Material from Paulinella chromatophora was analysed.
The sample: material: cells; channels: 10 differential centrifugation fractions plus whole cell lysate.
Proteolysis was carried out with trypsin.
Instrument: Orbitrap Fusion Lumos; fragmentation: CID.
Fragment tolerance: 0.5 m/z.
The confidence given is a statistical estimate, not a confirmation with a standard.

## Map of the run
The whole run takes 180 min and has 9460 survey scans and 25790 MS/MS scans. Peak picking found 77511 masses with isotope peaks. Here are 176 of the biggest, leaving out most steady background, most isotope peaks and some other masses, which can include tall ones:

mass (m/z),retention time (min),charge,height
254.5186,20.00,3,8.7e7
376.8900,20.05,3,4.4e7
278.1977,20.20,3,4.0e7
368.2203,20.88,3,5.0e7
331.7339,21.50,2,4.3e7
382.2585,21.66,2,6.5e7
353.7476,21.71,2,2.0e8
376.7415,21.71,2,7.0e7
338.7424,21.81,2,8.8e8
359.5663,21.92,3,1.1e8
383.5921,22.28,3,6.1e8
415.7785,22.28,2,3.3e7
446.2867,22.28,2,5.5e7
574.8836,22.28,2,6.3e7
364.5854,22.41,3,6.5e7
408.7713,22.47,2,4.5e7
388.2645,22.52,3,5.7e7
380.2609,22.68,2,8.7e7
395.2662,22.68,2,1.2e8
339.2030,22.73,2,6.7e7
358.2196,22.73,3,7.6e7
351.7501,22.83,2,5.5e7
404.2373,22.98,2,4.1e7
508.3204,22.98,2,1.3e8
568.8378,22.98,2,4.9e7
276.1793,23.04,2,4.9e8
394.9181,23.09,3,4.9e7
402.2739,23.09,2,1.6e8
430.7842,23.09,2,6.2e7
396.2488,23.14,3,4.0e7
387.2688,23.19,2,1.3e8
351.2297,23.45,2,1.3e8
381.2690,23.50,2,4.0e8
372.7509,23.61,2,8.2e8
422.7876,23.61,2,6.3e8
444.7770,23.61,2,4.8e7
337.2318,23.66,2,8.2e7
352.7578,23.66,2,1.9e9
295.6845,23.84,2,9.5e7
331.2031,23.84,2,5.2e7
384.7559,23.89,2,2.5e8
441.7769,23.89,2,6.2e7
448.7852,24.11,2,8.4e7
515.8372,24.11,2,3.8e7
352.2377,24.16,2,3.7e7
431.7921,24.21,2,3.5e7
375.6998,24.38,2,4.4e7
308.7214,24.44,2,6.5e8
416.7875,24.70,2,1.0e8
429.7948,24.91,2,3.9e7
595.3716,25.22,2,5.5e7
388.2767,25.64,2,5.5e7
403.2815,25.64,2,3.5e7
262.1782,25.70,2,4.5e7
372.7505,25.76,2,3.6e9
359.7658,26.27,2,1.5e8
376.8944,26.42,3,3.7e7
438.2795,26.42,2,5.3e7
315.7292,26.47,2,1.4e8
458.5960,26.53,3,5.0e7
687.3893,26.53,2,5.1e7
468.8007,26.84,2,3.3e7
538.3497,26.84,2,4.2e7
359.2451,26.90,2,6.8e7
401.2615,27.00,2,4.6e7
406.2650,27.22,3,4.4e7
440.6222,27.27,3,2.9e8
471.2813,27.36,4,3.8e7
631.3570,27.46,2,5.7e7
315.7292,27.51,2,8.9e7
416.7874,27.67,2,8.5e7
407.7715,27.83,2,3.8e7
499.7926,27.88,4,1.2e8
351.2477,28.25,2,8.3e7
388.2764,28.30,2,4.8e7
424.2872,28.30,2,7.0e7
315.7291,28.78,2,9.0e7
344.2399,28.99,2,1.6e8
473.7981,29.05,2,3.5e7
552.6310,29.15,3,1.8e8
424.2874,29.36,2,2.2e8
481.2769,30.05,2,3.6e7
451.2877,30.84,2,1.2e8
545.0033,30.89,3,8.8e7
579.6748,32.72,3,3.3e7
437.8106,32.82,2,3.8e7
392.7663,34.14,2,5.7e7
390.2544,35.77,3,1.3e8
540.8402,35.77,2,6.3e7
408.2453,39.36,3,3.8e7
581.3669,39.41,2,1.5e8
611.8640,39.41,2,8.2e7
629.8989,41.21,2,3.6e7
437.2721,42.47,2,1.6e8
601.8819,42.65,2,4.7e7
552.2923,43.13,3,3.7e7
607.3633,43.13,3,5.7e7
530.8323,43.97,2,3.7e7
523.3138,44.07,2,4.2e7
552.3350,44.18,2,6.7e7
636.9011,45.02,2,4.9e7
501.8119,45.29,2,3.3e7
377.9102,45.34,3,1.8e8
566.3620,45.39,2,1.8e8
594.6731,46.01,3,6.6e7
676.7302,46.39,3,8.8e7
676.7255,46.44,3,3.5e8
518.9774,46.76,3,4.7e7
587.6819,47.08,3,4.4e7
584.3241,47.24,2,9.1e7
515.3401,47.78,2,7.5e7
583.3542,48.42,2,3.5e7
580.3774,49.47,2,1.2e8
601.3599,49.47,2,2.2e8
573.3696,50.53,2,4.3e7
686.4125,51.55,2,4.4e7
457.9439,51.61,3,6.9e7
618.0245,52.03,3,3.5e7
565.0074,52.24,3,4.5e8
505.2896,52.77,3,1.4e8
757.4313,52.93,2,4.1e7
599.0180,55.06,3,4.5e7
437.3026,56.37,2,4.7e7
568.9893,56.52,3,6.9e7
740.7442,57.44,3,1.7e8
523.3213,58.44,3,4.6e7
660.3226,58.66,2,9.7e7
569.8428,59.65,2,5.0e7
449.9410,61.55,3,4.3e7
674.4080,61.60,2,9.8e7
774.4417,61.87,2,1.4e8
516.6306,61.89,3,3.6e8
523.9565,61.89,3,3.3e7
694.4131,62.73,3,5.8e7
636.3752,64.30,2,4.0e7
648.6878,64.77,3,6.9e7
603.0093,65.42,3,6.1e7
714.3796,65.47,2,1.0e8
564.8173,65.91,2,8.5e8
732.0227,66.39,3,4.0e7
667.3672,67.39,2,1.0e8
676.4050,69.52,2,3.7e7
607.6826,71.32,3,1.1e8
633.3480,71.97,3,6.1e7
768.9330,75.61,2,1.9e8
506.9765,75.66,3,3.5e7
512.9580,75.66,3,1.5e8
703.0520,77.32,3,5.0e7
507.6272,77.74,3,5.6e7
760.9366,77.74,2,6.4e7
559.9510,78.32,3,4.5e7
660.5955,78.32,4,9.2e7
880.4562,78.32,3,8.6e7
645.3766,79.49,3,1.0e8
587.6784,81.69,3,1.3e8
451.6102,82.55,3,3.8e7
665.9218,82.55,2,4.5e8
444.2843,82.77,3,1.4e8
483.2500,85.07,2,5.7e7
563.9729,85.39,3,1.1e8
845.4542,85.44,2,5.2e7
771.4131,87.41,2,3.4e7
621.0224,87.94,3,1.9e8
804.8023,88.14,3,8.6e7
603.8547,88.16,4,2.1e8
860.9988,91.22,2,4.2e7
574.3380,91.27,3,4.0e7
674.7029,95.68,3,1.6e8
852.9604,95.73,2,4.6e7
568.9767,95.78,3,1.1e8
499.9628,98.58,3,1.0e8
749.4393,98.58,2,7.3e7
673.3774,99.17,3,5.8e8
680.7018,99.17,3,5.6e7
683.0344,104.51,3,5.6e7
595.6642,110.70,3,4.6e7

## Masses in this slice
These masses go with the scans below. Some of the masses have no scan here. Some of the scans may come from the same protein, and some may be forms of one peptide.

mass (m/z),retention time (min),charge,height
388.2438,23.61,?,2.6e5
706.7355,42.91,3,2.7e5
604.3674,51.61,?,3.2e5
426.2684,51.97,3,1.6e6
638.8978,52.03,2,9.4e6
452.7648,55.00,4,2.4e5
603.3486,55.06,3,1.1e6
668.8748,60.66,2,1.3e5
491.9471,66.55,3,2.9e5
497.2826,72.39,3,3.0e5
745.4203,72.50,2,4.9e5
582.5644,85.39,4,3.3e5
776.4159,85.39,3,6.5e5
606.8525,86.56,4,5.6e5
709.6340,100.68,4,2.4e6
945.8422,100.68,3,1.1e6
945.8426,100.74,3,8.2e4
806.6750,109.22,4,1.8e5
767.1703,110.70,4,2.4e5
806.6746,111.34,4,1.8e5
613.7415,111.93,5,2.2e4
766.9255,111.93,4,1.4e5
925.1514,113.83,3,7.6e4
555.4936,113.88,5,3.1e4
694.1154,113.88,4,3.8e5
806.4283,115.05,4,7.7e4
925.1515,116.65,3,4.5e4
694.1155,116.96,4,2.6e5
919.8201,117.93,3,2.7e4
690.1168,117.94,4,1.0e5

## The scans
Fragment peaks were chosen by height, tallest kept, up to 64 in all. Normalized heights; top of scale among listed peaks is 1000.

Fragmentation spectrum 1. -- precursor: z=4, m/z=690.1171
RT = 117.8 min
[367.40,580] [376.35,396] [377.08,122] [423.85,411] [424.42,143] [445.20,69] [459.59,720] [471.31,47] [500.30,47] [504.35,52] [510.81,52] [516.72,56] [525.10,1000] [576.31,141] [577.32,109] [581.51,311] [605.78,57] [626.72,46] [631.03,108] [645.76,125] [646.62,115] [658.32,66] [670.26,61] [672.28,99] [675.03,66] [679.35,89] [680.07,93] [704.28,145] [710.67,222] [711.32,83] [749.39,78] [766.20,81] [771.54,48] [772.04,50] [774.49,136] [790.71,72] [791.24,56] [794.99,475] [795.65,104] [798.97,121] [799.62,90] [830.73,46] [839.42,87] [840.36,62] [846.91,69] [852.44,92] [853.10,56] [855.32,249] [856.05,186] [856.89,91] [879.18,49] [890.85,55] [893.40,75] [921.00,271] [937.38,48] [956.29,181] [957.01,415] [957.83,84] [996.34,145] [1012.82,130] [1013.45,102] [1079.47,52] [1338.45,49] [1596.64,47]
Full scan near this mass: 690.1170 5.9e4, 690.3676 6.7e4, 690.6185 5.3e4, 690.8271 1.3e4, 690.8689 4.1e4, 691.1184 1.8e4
Putative peptide: SDLEMQYETLQEELMALK(+229.16)K(+229.16)
Confidence: 99%
Fragment assignments: y5 2+ at 525.10, y4 2+ at 459.59, y2 2+ at 367.40, y3 2+ at 423.85, y1 at 376.35, y6 2+ at 581.51, b15 2+ at 921.00, b14 2+ at 855.32, y8 2+ at 710.67, b16 2+ at 956.29, b8 at 996.34, b6 at 704.28, b5 at 576.31, y9 2+ at 774.49, b17 2+ at 1012.82, b13 2+ at 798.97, a7 at 839.42, b4 at 445.20, b10 2+ at 605.78, y9 3+ at 516.72, b9-H2O at 1079.47, y15 3+ at 772.04, b11 at 1338.45, b13 at 1596.64

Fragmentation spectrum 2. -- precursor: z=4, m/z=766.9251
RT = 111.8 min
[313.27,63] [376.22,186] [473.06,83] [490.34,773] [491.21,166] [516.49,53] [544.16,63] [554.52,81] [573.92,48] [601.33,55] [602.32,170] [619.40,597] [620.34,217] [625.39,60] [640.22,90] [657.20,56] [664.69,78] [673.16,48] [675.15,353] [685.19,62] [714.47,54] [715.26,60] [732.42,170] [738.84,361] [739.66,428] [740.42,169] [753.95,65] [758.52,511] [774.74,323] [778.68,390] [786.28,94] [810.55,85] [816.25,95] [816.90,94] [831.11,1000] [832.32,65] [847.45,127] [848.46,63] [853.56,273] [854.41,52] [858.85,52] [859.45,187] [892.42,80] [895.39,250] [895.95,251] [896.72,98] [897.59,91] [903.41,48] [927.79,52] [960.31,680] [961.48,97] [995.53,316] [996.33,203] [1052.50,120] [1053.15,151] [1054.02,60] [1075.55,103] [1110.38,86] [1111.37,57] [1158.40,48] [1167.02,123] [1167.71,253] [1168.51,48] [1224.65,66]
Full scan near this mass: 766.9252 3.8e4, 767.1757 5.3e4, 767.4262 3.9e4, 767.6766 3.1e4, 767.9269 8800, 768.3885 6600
Putative peptide: (+229.16)-LASYLDK(+229.16)VQALEEANNDLENK(+229.16)
Confidence: 99%
Fragment assignments: b11 2+ at 831.11, y2 at 490.34, b13 2+ at 960.31, y3 at 619.40, b9 2+ at 738.84, b8 2+ at 675.15, b10 2+ at 774.74, b14 2+ at 995.53, b12 2+ at 895.95, y3 13C at 620.34, y1 at 376.22, y3-NH3 at 602.32, y4 at 732.42, y2 13C at 491.21, y5 at 847.45, b17 2+ at 1167.02, b15 2+ at 1052.50, y7 at 1075.55, y6 at 961.48, b6 at 892.42, y5 13C at 848.46, b7 2+ at 625.39, y3-H2O at 601.33, y4-H2O at 714.47, y13 2+ at 858.85, y8 2+ at 573.92

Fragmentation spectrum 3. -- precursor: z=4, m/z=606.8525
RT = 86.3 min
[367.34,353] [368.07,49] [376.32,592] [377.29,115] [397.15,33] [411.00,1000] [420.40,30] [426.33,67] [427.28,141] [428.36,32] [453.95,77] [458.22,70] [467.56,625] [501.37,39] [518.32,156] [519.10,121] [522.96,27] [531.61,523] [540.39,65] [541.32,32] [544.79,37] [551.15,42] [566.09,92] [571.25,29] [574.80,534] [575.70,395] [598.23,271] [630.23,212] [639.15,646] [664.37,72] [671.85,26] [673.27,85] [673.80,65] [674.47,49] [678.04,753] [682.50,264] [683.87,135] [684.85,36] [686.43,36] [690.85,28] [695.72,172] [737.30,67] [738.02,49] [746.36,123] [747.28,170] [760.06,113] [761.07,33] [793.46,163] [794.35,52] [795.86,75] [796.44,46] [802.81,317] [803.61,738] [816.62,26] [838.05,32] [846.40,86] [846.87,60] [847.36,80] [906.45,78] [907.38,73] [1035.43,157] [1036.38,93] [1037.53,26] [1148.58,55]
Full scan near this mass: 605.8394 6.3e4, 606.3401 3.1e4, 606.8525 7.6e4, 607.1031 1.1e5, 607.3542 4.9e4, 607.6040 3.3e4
Putative peptide: HGVQELEIELQSQLSK(+229.16)K(+229.16)
Confidence: 99%
Fragment assignments: y3 2+ at 411.00, b11 2+ or y7 2+ at 639.15, y4 2+ at 467.56, y1 at 376.32, b10 2+ at 574.80, y5 2+ at 531.61, y2 2+ at 367.34, b14 2+ at 802.81, b12 2+ at 682.50, y8 2+ at 695.72, b7 at 793.46, b9 at 1035.43, b9 2+ at 518.32, b16 3+ at 683.87, b13 2+ at 746.36, y1 13C at 377.29, y9 2+ at 760.06, b9 13C at 1036.38, b10-H2O 2+ or y6-H2O 2+ at 566.09, b15 2+ at 846.40, b8 at 906.45, b8 2+ at 453.95, b6 at 664.37, b7 13C at 794.35, b5 at 551.15, y10 2+ at 816.62

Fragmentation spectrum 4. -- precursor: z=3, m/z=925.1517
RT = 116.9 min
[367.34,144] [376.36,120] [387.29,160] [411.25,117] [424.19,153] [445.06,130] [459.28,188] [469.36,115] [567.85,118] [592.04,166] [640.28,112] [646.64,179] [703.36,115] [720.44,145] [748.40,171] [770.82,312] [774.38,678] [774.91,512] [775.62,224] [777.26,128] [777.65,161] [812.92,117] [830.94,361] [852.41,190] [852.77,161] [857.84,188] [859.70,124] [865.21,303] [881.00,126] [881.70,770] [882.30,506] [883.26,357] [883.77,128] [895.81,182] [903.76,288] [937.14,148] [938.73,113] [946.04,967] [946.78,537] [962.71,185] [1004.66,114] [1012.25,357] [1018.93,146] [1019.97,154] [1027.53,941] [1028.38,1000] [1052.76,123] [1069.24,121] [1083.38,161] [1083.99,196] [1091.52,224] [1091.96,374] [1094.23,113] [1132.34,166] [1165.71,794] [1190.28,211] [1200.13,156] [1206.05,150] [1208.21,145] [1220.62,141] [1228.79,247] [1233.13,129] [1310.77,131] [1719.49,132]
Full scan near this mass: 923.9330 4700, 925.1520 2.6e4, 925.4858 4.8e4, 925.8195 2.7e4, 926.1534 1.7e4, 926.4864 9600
Against scan 1, the neutral mass is about 15.99 Da heavier. The peaks in common include that scan's b4, y1, y2 2+, y4 2+ and y9 2+. Moved by the same mass, divided by the ion's charge: scan 1's b5 to 592.04, b6 to 720.44, y15 3+ to 777.26.
Putative peptide: SDLEM(+15.99)QYETLQEELMALK(+229.16)K(+229.16)
Confidence: 99%
Fragment assignments: y12 2+ at 946.04, y13 2+ at 1027.53, y11 2+ at 881.70, y9 2+ at 774.38, y14 2+ at 1091.96, y10 2+ at 830.94, b8 or b17-H2O 2+ at 1012.25, y4 2+ at 459.28, b5 at 592.04, y12-H2O 2+ at 937.14, b6 at 720.44, y2 2+ at 367.34, b4 at 445.06, y15 3+ at 777.26, y1 at 376.36

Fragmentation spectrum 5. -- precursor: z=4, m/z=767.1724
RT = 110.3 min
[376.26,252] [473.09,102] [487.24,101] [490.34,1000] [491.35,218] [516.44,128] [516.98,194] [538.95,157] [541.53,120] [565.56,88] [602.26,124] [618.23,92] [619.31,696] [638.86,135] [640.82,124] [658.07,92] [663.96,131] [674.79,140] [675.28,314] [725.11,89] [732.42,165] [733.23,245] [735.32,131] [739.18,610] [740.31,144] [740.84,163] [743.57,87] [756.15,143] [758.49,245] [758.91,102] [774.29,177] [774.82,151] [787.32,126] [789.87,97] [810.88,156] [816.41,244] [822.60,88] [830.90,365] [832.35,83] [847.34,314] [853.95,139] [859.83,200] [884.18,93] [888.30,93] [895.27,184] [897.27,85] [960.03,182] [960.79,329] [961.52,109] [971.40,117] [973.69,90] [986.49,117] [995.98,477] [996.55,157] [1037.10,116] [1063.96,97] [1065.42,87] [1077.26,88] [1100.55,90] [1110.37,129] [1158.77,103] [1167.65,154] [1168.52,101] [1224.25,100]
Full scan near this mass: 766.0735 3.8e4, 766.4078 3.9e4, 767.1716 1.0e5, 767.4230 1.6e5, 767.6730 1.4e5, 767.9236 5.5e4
Compared with scan 2, this peptide measures about 0.99 Da heavier. The peaks in common include that scan's b13 2+, b14 2+, y1, y2, y3, y4, y5 and y6.
Putative peptide: (+229.16)-LASYLDK(+229.16)VQALEEAN(+0.98)NDLENK(+229.16)
Confidence: 65%
Could also be: (+229.16)-LASYLDK(+229.16)VQALEEANN(+0.98)DLENK(+229.16) (30%)
Positional isomers that this scan does not fully resolve.
Fragment assignments, taking the likeliest candidate: y2 at 490.34, y3 at 619.31, b9 2+ at 739.18, b14 2+ at 995.98, b11 2+ at 830.90, b8 2+ at 675.28, y5 at 847.34, y1 at 376.26, y2 13C at 491.35, b13 2+ at 960.03, y4 at 732.42, y7 2+ at 538.95, b17 2+ at 1167.65, y9 2+ at 638.86, b16 2+ at 1110.37, y6 at 961.52, b17-H2O 2+ at 1158.77, b18 2+ at 1224.25

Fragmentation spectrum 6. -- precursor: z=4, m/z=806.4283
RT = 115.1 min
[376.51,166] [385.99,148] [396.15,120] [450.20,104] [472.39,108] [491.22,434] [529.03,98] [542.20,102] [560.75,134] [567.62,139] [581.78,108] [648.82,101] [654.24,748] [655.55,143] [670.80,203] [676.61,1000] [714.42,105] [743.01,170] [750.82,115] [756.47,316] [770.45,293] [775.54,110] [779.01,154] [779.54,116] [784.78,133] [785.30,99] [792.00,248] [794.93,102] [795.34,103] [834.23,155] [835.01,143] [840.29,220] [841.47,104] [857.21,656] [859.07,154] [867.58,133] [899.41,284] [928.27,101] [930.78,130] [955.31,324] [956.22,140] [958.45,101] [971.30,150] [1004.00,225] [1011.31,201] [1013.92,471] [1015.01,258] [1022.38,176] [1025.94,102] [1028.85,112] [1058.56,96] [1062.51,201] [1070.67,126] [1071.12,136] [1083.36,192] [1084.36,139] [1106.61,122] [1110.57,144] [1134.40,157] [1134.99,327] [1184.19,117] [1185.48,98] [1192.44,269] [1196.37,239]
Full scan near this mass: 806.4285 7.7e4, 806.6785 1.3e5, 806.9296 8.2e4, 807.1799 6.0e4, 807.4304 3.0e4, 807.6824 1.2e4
Putative peptide: (+229.16)-VQALEEANNDLENK(+229.16)IQDWYDK(+229.16)
Confidence: 99%
Fragment assignments: y3 at 654.24, b14 2+ at 1013.92, y2 at 491.22, b16 2+ at 1134.99, y5 at 955.31, b5 at 770.45, y7 at 1196.37, y4 at 840.29, y6 at 1083.36, y5 13C at 956.22, b15 2+ at 1070.67, y4 13C at 841.47

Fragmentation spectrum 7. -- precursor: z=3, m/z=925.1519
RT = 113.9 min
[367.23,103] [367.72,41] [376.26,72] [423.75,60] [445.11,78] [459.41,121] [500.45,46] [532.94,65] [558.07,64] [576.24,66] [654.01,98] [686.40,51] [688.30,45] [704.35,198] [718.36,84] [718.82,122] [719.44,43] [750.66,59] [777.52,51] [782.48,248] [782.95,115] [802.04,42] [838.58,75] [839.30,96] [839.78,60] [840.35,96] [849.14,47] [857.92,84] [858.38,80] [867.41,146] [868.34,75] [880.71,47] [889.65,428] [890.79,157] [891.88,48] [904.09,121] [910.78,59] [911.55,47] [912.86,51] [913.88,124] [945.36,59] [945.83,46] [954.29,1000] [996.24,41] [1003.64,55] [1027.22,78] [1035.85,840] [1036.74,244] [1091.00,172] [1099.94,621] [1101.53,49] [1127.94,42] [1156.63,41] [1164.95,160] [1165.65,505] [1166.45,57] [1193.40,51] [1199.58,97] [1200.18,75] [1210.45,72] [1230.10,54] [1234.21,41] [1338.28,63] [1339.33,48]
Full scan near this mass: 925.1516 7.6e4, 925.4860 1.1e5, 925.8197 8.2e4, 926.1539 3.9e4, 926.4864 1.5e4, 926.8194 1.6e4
The same precursor as scan 4, but 3 min earlier. A modification may sit on another residue here, which would move the fragments between the two sites. The peaks in common include that scan's b4, y1, y2 2+ and y4 2+.
Putative peptide: SDLEMQYETLQEELM(+15.99)ALK(+229.16)K(+229.16)
Confidence: 99%
Fragment assignments: y12 2+ at 954.29, y13 2+ at 1035.85, y14 2+ at 1099.94, y11 2+ at 889.65, y9 2+ at 782.48, b6 at 704.35, y14-H2O 2+ or y14-NH3 2+ at 1091.00, y15 2+ at 1164.95, b7 at 867.41, y8 2+ at 718.82, y4 2+ at 459.41, y2 2+ at 367.23, y7 2+ at 654.01, b18 2+ at 1199.58, y10 2+ or a7 at 839.30, y17 3+ at 857.92, b4 at 445.11, b7 13C at 868.34, y1 at 376.26, b10 at 1210.45, b5 at 576.24, y5 2+ at 532.94

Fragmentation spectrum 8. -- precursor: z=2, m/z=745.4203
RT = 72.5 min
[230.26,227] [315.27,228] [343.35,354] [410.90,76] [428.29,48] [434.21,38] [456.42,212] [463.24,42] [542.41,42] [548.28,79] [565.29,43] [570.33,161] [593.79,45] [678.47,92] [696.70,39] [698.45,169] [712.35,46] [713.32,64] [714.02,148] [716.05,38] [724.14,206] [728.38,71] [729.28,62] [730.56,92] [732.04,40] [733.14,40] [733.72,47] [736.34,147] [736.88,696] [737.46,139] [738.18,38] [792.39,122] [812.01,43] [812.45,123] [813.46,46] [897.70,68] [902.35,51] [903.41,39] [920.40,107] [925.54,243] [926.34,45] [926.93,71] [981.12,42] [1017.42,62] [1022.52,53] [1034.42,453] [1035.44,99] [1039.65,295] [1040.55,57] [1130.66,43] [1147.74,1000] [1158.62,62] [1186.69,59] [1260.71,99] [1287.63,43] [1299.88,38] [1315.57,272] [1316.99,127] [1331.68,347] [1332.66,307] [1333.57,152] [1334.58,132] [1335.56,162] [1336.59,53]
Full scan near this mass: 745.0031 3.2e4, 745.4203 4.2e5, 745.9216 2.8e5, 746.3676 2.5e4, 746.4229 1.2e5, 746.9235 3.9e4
Putative peptide: (+229.16)-IINQNLNFER
Confidence: 99%
Fragment assignments: y9 at 1147.74, precursor-H2O 2+ at 736.88, y8 at 1034.42, b1 at 343.35, b7 at 1039.65, b9 at 1315.57, b6 at 925.54, a1 at 315.27, b2 at 456.42, b4 at 698.45, b3 at 570.33, b5 at 812.45, y6 at 792.39, y7 at 920.40, y8 13C at 1035.44, y5 at 678.47, y4-NH3 at 548.28, a8 at 1158.62, y8-NH3 at 1017.42, b8 at 1186.69, b7 13C at 1040.55, b7-NH3 at 1022.52, y7-H2O at 902.35, a2 at 428.29, b5 13C at 813.46, b6 13C at 926.34, y4 at 565.29, a3 at 542.41, y3-NH3 at 434.21

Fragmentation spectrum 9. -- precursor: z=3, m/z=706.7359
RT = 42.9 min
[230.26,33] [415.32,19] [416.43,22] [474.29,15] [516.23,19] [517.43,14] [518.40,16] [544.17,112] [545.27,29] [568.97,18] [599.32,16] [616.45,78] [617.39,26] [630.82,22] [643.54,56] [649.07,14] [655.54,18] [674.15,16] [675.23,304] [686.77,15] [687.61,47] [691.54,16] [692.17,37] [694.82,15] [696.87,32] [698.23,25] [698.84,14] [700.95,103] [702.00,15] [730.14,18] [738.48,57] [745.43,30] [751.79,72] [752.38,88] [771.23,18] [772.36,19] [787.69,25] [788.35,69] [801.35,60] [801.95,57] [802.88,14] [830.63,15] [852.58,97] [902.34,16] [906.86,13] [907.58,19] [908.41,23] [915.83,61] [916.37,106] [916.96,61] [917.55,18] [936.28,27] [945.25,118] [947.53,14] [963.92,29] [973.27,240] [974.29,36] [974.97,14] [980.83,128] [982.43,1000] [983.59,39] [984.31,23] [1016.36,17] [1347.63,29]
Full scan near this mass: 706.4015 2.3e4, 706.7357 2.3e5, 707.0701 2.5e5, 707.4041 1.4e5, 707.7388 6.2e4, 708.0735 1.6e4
Putative peptide: (+229.16)-GQEVQSSAK(+229.16)EVTQLR
Confidence: 99%
Fragment assignments: b7 at 945.25, b3 at 544.17, b13 2+ or y14 2+ at 916.37, precursor-H2O 3+ at 700.95, y13 2+ at 852.58, b10 2+ at 752.38, y5 at 616.45, b11 2+ at 801.35, y11 2+ at 738.48, b4 at 643.54, b9 2+ at 687.61, y6 at 745.43, b3 13C at 545.27, y10 at 1347.63, y5 13C at 617.39, y3 at 416.43, y9 2+ at 630.82

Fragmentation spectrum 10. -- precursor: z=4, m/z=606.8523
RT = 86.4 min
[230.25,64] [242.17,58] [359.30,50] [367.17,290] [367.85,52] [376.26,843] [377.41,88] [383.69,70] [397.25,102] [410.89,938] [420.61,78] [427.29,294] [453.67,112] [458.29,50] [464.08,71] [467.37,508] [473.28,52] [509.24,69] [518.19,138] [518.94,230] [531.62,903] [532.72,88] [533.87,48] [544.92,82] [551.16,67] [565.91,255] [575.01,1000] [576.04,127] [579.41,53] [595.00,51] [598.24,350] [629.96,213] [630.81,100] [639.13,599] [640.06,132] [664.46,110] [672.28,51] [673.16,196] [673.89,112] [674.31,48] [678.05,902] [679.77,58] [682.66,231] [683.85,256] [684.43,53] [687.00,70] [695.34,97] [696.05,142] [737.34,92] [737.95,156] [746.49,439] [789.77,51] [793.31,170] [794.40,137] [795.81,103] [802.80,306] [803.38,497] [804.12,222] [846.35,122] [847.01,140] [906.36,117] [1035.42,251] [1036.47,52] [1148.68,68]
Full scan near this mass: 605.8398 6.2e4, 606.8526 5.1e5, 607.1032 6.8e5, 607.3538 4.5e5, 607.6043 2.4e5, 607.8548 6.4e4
The same precursor as scan 3 and at about the same time. Shared peaks include scan 3's b15 2+, b16 3+, y1, y2 2+, y3 2+, y4 2+, y5 2+ and y8 2+.
Putative peptide: HGVQELEIELQSQLSK(+229.16)K(+229.16)
Confidence: 99%
Fragment assignments: b10 2+ or y6 2+ at 575.01, y3 2+ at 410.89, y5 2+ at 531.62, y1 at 376.26, b11 2+ or y7 2+ at 639.13, y4 2+ at 467.37, b14 2+ at 803.38, b13 2+ at 746.49, y2 2+ at 367.17, b16 3+ at 683.85, b9 at 1035.42, b12 2+ at 682.66, b7 at 793.31, b9 2+ at 518.19, b15 2+ at 846.35, b8 at 906.36, b8 2+ at 453.67, b6 at 664.46, b7 2+ at 397.25, y8 2+ at 695.34, b13-H2O 2+ at 737.34, y1 13C at 377.41, y10 3+ at 544.92, y8 3+ at 464.08, b9-H2O 2+ at 509.24, b5 at 551.16, b9 13C at 1036.47, y1-NH3 at 359.30

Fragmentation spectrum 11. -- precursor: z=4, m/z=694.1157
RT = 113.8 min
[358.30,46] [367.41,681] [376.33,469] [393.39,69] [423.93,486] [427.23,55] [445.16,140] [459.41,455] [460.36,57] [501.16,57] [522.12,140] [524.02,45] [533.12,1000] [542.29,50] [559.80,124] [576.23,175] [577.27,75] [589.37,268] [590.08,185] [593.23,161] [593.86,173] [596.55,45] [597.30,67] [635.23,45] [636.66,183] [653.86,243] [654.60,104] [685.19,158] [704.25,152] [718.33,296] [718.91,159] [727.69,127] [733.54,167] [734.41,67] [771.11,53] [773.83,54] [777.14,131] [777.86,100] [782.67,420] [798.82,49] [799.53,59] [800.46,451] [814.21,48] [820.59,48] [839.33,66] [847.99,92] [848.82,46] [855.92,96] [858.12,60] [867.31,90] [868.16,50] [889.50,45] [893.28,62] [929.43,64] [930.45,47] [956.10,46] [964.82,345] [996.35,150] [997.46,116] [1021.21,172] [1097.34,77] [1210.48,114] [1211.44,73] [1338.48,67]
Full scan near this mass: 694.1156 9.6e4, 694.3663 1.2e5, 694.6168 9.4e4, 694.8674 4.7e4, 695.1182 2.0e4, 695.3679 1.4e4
Same neutral mass as scan 7, in a different charge state and at about the same time. The peaks in common include that scan's y1, y2 2+, y4 2+, y5 2+, y7 2+, y8 2+, y9 2+ and y11 2+.
Putative peptide: SDLEMQYETLQEELM(+15.99)ALK(+229.16)K(+229.16)
Confidence: 99%
Fragment assignments: y5 2+ at 533.12, y2 2+ at 367.41, y3 2+ at 423.93, y1 at 376.33, y4 2+ at 459.41, y9 2+ at 782.67, b16 2+ at 964.82, y8 2+ at 718.33, y6 2+ at 589.37, y7 2+ at 653.86, y12 3+ at 636.66, b5 at 576.23, b17 2+ at 1021.21, y2 at 733.54, b6 at 704.25, b8 at 996.35, y9 3+ at 522.12, b4 at 445.16, y15 3+ at 777.14, y10 3+ at 559.80, b8 13C at 997.46, b10 at 1210.48, b7 at 867.31, b9 at 1097.34, b5 13C at 577.27, b10 13C at 1211.44, b11 at 1338.48, b4-H2O at 427.23, b7 13C at 868.16, b13 2+ at 798.82, y11 2+ at 889.50

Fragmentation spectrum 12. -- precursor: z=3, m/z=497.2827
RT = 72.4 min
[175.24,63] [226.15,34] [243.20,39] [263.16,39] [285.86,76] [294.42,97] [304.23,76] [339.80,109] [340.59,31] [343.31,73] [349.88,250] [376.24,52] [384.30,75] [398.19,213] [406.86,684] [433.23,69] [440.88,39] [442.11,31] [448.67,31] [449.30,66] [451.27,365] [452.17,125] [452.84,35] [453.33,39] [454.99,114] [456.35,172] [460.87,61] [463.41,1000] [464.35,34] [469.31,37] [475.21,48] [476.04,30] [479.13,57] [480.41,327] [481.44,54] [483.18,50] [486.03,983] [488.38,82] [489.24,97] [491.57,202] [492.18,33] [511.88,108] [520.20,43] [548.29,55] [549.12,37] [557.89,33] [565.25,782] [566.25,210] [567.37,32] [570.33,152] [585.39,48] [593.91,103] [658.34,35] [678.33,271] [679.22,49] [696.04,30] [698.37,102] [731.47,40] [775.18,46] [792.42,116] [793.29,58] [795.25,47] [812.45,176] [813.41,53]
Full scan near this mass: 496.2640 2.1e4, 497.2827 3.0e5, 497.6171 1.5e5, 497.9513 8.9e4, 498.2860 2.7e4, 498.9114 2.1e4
Same neutral mass as scan 8, in a different charge state and at about the same time. Shared peaks include scan 8's b1, b2, b3, b4, b5, y4, y5 and y6.
Putative peptide: (+229.16)-IINQNLNFER
Confidence: 99%
Fragment assignments: b6 2+ at 463.41, y4 at 565.25, b5 2+ at 406.86, y3 at 451.27, y5 at 678.33, b4 2+ at 349.88, b5-H2O 2+ or b5-NH3 2+ at 398.19, y4 13C at 566.25, precursor-H2O 3+ at 491.57, b5 at 812.45, b2 at 456.35, b3 at 570.33, y3 13C at 452.17, y6 at 792.42, y5 2+ at 339.80, b8 2+ at 593.91, b4 at 698.37, y2 at 304.23, b1 at 343.31, y3-H2O at 433.23, y1 at 175.24, y7 2+ at 460.87, y6 13C at 793.29, b5 13C at 813.41, y5 13C at 679.22, b9 2+ at 658.34

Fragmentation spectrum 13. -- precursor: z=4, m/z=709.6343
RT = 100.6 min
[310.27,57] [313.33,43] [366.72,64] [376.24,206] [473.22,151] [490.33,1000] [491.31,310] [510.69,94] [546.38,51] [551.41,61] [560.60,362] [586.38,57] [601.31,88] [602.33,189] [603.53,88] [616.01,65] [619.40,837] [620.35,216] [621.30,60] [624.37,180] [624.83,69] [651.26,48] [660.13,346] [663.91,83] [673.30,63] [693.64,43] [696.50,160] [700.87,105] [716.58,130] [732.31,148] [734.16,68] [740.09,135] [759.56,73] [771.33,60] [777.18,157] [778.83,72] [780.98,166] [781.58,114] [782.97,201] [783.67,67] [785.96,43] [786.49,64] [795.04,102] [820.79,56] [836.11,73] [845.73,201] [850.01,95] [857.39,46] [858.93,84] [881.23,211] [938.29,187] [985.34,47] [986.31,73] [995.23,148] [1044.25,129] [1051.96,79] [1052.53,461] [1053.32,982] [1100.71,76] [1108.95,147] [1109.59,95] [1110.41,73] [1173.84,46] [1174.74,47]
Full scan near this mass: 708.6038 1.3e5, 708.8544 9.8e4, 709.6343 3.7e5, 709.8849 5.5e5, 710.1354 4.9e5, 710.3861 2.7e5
Compared with scan 2, the neutral mass is about 229.16 Da lighter. Shared peaks include scan 2's y1, y2, y3, y4 and y13 2+. Moved by the same mass, divided by the ion's charge: that scan's b7 2+ to 510.69, b8 2+ to 560.60, b9 2+ to 624.37, b10 2+ to 660.13, b11 2+ to 716.58.
Putative peptide: LASYLDK(+229.16)VQALEEANNDLENK(+229.16)
Confidence: 99%
Fragment assignments: y2 at 490.33, y3 at 619.40, b17 2+ at 1052.53, b8 2+ at 560.60, b10 2+ at 660.13, y2 13C at 491.31, y3 13C at 620.35, b14 2+ at 881.23, y1 at 376.24, b13 2+ at 845.73, y3-NH3 at 602.33, b15 2+ at 938.29, b9 2+ at 624.37, b12 2+ at 780.98, y2-NH3 at 473.22, y4 at 732.31, b16 2+ at 995.23, b18 2+ at 1108.95, b11 2+ at 716.58, y12 2+ at 795.04, b7 2+ at 510.69, y3-H2O at 601.31, y13 2+ at 858.93, y11 2+ at 759.56, y4 2+ at 366.72, y3 2+ at 310.27, b19 2+ at 1173.84

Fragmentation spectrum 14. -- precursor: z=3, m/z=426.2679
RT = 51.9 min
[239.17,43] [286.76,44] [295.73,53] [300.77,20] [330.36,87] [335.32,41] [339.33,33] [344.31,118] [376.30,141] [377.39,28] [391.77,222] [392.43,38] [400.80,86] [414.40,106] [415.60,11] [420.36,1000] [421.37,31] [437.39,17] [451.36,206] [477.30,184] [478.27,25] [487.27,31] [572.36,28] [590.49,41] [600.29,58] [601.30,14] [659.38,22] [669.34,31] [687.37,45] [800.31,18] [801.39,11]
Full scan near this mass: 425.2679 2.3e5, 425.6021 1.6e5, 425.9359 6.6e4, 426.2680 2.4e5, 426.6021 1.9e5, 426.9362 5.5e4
Putative peptide: (+229.16)-EQISLTK(+229.16)
Confidence: 99%
Fragment assignments: precursor-H2O 3+ at 420.36, b5-H2O 2+ at 391.77, b6 2+ at 451.36, y2 at 477.30, y1 at 376.30, b4 2+ at 344.31, y4-H2O 2+ at 330.36, b5 2+ at 400.80, b3 at 600.29, y3 2+ at 295.73, b4 at 687.37, y2 2+ at 239.17, y3 at 590.49, b4-H2O 2+ at 335.32, y4 2+ at 339.33, b2 at 487.27, b4-H2O at 669.34, y1 13C at 377.39, y2 13C at 478.27, b3 13C at 601.30

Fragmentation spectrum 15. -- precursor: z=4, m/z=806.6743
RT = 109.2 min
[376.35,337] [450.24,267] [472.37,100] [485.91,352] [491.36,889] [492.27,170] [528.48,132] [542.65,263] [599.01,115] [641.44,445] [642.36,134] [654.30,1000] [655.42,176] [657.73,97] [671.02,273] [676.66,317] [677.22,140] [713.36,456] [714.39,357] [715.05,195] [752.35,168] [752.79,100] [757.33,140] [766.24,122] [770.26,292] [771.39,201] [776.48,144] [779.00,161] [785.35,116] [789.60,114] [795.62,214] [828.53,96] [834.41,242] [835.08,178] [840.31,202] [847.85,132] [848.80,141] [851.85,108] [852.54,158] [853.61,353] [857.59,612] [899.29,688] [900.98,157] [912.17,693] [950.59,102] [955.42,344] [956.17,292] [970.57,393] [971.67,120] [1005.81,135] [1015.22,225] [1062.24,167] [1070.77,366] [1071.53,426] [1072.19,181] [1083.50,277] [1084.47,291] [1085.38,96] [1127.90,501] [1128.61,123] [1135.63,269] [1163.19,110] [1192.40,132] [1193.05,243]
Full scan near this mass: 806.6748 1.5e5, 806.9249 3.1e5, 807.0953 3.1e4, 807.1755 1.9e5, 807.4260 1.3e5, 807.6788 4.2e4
Against scan 6, this peptide measures about 0.98 Da heavier. The peaks in common include scan 6's y2, y3, y4, y5 and y6.
Putative peptide: (+229.16)-VQALEEAN(+0.98)NDLENK(+229.16)IQDWYDK(+229.16)
Confidence: 50%
Could also be: (+229.16)-VQALEEANN(+0.98)DLENK(+229.16)IQDWYDK(+229.16) (40%)
Positional isomers that this scan does not fully resolve.
Fragment assignments, taking the likeliest candidate: y3 at 654.30, y2 at 491.36, y10 2+ at 899.29, y14 2+ at 1127.90, b4 at 641.44, b15 2+ at 1071.53, b7 at 970.57, y5 at 955.42, y1 at 376.35, y6 at 1083.50, b17 2+ at 1193.05, y9 2+ at 834.41, y4 at 840.31, y3 13C at 655.42, y2 13C at 492.27, y14 3+ or b5-H2O at 752.35, b15-H2O 2+ at 1062.24, b12 2+ at 779.00, b4 13C at 642.36, b7 13C at 971.67, y15 2+ at 1163.19, b10 2+ at 657.73

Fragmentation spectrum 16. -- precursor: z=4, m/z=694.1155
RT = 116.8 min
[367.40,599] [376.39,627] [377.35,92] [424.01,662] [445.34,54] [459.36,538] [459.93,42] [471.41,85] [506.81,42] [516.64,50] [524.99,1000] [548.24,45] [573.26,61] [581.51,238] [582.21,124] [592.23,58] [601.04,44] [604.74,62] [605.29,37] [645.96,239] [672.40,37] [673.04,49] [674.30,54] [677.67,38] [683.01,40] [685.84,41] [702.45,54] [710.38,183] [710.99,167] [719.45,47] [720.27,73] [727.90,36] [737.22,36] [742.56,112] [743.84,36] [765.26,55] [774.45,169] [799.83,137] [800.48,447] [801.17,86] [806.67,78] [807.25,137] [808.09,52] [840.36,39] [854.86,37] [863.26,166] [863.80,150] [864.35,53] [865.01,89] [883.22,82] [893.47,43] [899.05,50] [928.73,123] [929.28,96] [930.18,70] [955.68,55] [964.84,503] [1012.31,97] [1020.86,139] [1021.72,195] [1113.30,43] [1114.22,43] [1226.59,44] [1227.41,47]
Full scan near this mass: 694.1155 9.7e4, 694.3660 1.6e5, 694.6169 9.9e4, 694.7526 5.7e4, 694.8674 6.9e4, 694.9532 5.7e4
Same neutral mass as scan 4, at another charge and at about the same time. Shared peaks include scan 4's b4, b5, b6, y1, y2 2+, y4 2+ and y9 2+.
Putative peptide: SDLEM(+15.99)QYETLQEELMALK(+229.16)K(+229.16)
Confidence: 99%
Fragment assignments: y5 2+ at 524.99, y3 2+ at 424.01, y1 at 376.39, y2 2+ at 367.40, y4 2+ at 459.36, b16 2+ at 964.84, y7 2+ at 645.96, y6 2+ at 581.51, y8 2+ at 710.38, y9 2+ at 774.45, b14 2+ at 863.26, b17 2+ at 1020.86, b13 2+ at 807.25, b15 2+ at 928.73, b12 2+ at 742.56, b8 at 1012.31, y1 13C at 377.35, b7 at 883.22, b6 at 720.27, b5 at 592.23, b4 at 445.34, b10 at 1226.59, b9 at 1113.30

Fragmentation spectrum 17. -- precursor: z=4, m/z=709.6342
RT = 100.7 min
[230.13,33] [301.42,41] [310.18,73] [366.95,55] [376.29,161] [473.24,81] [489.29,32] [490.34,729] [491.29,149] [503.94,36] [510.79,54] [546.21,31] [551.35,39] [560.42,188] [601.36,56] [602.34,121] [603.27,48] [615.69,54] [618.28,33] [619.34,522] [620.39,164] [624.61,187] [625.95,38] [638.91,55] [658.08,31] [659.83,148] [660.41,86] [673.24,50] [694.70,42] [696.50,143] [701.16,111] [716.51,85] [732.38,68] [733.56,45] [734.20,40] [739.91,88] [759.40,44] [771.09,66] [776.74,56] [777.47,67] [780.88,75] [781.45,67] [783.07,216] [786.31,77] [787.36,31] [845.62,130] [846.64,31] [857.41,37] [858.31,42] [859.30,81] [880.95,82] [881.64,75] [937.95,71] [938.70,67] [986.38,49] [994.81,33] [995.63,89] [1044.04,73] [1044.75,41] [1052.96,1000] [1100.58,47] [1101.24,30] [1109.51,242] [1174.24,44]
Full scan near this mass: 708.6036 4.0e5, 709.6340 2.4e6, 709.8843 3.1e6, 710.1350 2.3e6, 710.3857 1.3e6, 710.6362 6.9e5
Same precursor as scan 13 and at about the same time. The peaks in common include that scan's b14 2+, b17 2+, y1, y2, y3, y4, y11 2+ and y13 2+.
Putative peptide: LASYLDK(+229.16)VQALEEANNDLENK(+229.16)
Confidence: 99%
Fragment assignments: b17 2+ at 1052.96, y2 at 490.34, y3 at 619.34, b18 2+ at 1109.51, b8 2+ at 560.42, b9 2+ at 624.61, y3 13C at 620.39, y1 at 376.29, y2 13C at 491.29, b10 2+ at 659.83, b13 2+ at 845.62, y3-NH3 at 602.34, b11 2+ at 716.51, b14 2+ at 880.95, y13 2+ at 859.30, y2-NH3 at 473.24, y4 at 732.38, y3-H2O at 601.36, y3-NH3 13C at 603.27, y11 2+ at 759.40

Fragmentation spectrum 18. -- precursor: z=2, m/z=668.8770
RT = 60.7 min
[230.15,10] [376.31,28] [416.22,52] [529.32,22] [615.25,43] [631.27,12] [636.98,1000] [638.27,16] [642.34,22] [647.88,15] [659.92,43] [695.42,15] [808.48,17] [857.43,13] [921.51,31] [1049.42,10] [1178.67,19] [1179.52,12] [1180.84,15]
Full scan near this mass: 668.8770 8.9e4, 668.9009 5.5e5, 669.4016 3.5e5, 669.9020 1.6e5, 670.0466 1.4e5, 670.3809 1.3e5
Putative peptide: (+229.16)-EAFGLSSQIR
Confidence: 30%
Fragment assignments: y3 at 416.22, precursor-H2O 2+ at 659.92, b7 at 921.51, b8 at 1049.42

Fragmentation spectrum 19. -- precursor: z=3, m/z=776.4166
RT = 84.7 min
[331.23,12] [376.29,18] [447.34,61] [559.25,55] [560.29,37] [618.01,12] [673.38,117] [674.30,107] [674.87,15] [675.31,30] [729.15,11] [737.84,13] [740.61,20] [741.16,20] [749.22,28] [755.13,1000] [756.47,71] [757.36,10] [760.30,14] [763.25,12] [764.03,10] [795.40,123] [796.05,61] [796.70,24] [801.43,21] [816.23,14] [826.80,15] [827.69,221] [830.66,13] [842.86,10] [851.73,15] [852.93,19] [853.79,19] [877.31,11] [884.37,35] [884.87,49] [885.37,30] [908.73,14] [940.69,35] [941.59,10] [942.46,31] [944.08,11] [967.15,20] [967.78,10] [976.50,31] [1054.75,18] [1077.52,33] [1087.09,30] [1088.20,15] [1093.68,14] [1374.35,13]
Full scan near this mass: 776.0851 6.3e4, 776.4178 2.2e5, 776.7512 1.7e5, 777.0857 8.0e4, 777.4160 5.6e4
Putative peptide: (+229.16)-TLN(+0.98)DM(+15.99)RQEYEQLIAK(+229.16)
Confidence: 99%
Fragment assignments: b10-H2O 2+ or b10-NH3 2+ at 755.13, y11 2+ or b11 2+ at 827.69, y4 at 673.38, y2 at 447.34, b3 at 559.25, b12 2+ at 884.37, b14 2+ at 976.50, y13 2+ at 942.46, y5 at 801.43

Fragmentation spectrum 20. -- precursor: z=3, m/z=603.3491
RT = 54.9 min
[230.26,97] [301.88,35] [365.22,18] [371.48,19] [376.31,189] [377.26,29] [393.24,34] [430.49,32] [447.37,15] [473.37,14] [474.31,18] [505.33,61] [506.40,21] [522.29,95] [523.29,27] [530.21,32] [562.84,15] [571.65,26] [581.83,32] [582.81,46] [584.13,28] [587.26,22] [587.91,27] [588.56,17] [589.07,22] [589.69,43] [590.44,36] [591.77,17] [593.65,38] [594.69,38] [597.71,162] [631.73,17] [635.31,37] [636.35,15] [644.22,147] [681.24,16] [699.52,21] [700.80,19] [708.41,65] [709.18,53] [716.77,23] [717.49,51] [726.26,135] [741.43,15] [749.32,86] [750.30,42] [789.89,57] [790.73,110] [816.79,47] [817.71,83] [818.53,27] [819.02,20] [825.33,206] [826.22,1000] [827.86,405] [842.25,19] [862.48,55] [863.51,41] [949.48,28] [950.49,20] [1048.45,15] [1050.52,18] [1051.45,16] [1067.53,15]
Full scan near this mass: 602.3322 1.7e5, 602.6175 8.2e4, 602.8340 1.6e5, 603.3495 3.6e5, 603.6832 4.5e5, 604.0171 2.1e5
Putative peptide: (+229.16)-YEINLSTRPEK(+229.16)
Confidence: 99%
Fragment assignments: y1 at 376.31, precursor-H2O 3+ at 597.71, y9 2+ at 644.22, b2 at 522.29, b4 at 749.32, y2 at 505.33, b5 at 862.48, b4 13C at 750.30, b3 at 635.31, y3 2+ at 301.88, b1 at 393.24, y5 2+ at 430.49, y1 13C at 377.26, b6 at 949.48, b2 13C at 523.29, y8 2+ at 587.26, y2 13C at 506.40, b6 13C at 950.49, b3 13C at 636.35

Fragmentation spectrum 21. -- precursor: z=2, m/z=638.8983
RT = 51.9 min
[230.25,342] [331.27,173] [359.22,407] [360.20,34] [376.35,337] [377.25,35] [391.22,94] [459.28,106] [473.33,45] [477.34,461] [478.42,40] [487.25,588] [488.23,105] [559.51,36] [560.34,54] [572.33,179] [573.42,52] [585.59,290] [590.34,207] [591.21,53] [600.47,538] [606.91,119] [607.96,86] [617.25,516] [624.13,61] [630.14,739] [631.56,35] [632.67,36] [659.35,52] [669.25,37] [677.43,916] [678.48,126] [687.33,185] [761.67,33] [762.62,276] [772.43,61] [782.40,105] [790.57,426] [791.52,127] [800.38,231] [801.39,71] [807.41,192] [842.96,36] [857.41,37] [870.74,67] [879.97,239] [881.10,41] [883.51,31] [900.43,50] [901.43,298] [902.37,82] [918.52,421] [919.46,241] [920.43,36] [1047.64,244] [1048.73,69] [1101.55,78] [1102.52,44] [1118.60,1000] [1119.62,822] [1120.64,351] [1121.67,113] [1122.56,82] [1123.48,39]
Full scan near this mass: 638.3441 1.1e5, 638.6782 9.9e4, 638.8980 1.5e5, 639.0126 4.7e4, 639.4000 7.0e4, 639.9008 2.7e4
Same neutral mass as scan 14, in a different charge state and at about the same time. Shared peaks include scan 14's b2, b3, b4, y1, y2 and y3.
Putative peptide: (+229.16)-EQISLTK(+229.16)
Confidence: 99%
Fragment assignments: y4 at 677.43, precursor-H2O 2+ at 630.14, b2 at 487.25, b3 at 600.47, y2 at 477.34, y5 at 790.57, y6 at 918.52, b1 at 359.22, y1 at 376.35, b6 at 901.43, y6 13C at 919.46, b5 at 800.38, y3 at 590.34, b4 at 687.33, a3 at 572.33, a1 at 331.27, y5 13C at 791.52, y4 13C at 678.48, a2 or y2-H2O at 459.28, b2 13C at 488.23, b5-H2O at 782.40, b6 13C at 902.37, b5 13C at 801.39, y3 13C at 591.21, y2 13C at 478.42, y1 13C at 377.25, b1 13C at 360.20, b6-H2O at 883.51

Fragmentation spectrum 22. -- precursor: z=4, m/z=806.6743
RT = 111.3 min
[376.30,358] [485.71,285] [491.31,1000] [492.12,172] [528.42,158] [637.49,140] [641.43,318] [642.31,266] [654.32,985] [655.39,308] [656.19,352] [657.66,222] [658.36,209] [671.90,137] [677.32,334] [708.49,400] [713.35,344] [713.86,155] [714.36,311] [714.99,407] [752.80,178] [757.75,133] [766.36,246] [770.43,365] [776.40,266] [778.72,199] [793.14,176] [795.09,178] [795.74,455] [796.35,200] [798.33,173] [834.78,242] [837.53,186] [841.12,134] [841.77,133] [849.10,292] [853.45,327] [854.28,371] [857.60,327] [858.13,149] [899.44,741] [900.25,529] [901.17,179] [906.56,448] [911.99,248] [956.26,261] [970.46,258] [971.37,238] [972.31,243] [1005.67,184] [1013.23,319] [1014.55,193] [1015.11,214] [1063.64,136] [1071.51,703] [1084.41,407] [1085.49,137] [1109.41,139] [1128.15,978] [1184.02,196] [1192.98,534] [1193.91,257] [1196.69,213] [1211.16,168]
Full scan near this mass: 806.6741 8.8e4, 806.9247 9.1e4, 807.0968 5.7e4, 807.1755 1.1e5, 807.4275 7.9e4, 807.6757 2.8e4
Putative peptide: (+229.16)-VQALEEAN(+0.98)NDLENK(+229.16)IQDWYDK(+229.16)
Confidence: 45%
Could also be: (+229.16)-VQALEEANN(+0.98)DLENK(+229.16)IQDWYDK(+229.16) (25%); (+229.16)-VQALEEANNDLEN(+0.98)K(+229.16)IQDWYDK(+229.16) (20%)
Positional isomers that this scan does not fully resolve.
Fragment assignments, taking the likeliest candidate: y2 at 491.31, y3 at 654.32, b6 or y10 2+ at 899.44, b15 2+ at 1071.51, b17 2+ at 1192.98, b5 at 770.43, y1 at 376.30, y12 2+ at 1013.23, b4 at 641.43, y3 13C at 655.39, b7 at 970.46, y7 at 1196.69, b14 2+ at 1014.55, b14-H2O 2+ at 1005.67, y2 13C at 492.12, b3 at 528.42

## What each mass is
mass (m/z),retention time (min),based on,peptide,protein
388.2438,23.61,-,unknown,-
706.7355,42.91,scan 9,(+229.16)-GQEVQSSAK(+229.16)EVTQLR,"KRT9 of Homo sapiens (or a close relative), a contaminant"
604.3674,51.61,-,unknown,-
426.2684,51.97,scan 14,(+229.16)-EQISLTK(+229.16),Uncharacterized protein (B1X5M8)
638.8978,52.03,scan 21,(+229.16)-EQISLTK(+229.16),Uncharacterized protein (B1X5M8)
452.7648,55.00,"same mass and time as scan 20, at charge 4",(+229.16)-YEINLSTRPEK(+229.16),thrS
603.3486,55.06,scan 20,(+229.16)-YEINLSTRPEK(+229.16),thrS
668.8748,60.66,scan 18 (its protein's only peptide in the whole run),(+229.16)-EAFGLSSQIR (only a guess),"petF, if the peptide is right (rests on one peptide)"
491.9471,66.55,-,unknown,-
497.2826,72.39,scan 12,(+229.16)-IINQNLNFER,thrS
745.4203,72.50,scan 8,(+229.16)-IINQNLNFER,thrS
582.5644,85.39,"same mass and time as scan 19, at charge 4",(+229.16)-TLN(+0.98)DM(+15.99)RQEYEQLIAK(+229.16),"KRT9 of Homo sapiens (or a close relative), a contaminant"
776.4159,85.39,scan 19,(+229.16)-TLN(+0.98)DM(+15.99)RQEYEQLIAK(+229.16),"KRT9 of Homo sapiens (or a close relative), a contaminant"
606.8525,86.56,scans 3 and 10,HGVQELEIELQSQLSK(+229.16)K(+229.16),"KRT9 of Homo sapiens (or a close relative), a contaminant"
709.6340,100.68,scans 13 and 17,LASYLDK(+229.16)VQALEEANNDLENK(+229.16),"KRT9 of Homo sapiens (or a close relative), a contaminant"
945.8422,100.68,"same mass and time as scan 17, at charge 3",LASYLDK(+229.16)VQALEEANNDLENK(+229.16),"KRT9 of Homo sapiens (or a close relative), a contaminant"
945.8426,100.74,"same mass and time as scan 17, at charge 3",LASYLDK(+229.16)VQALEEANNDLENK(+229.16),"KRT9 of Homo sapiens (or a close relative), a contaminant"
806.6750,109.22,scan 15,(+229.16)-VQALEEAN(+0.98)NDLENK(+229.16)IQDWYDK(+229.16) (site uncertain),"KRT9 of Homo sapiens (or a close relative), a contaminant"
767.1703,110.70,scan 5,(+229.16)-LASYLDK(+229.16)VQALEEAN(+0.98)NDLENK(+229.16) (site uncertain),"KRT9 of Homo sapiens (or a close relative), a contaminant"
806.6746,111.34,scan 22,(+229.16)-VQALEEAN(+0.98)NDLENK(+229.16)IQDWYDK(+229.16) (site uncertain),"KRT9 of Homo sapiens (or a close relative), a contaminant"
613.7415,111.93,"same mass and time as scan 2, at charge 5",(+229.16)-LASYLDK(+229.16)VQALEEANNDLENK(+229.16),"KRT9 of Homo sapiens (or a close relative), a contaminant"
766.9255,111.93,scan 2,(+229.16)-LASYLDK(+229.16)VQALEEANNDLENK(+229.16),"KRT9 of Homo sapiens (or a close relative), a contaminant"
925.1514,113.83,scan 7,SDLEMQYETLQEELM(+15.99)ALK(+229.16)K(+229.16),"KRT9 of Homo sapiens (or a close relative), a contaminant"
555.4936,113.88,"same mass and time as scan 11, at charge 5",SDLEMQYETLQEELM(+15.99)ALK(+229.16)K(+229.16),"KRT9 of Homo sapiens (or a close relative), a contaminant"
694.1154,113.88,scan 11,SDLEMQYETLQEELM(+15.99)ALK(+229.16)K(+229.16),"KRT9 of Homo sapiens (or a close relative), a contaminant"
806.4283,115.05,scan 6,(+229.16)-VQALEEANNDLENK(+229.16)IQDWYDK(+229.16),"KRT9 of Homo sapiens (or a close relative), a contaminant"
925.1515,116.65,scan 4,SDLEM(+15.99)QYETLQEELMALK(+229.16)K(+229.16),"KRT9 of Homo sapiens (or a close relative), a contaminant"
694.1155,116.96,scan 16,SDLEM(+15.99)QYETLQEELMALK(+229.16)K(+229.16),"KRT9 of Homo sapiens (or a close relative), a contaminant"
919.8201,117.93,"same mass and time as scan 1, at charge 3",SDLEMQYETLQEELMALK(+229.16)K(+229.16),"KRT9 of Homo sapiens (or a close relative), a contaminant"
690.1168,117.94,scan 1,SDLEMQYETLQEELMALK(+229.16)K(+229.16),"KRT9 of Homo sapiens (or a close relative), a contaminant"

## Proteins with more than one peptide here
- Scans 1, 2, 3, 4, 5, 6, 7, 9, 10, 11, 13, 15, 16, 17, 19 and 22: 6 peptides of Keratin, type I cytoskeletal 9 (KRT9, P35527, Homo sapiens), a common contaminant. These scans cover residues 164-191, 272-290, 322-336 and 360-391 of its 623 residues.
- Scans 8, 12 and 20: 2 peptides of threonine--tRNA ligase (thrS, B1X5R5, Paulinella chromatophora). These scans cover residues 83-92 and 374-384 of its 599 residues.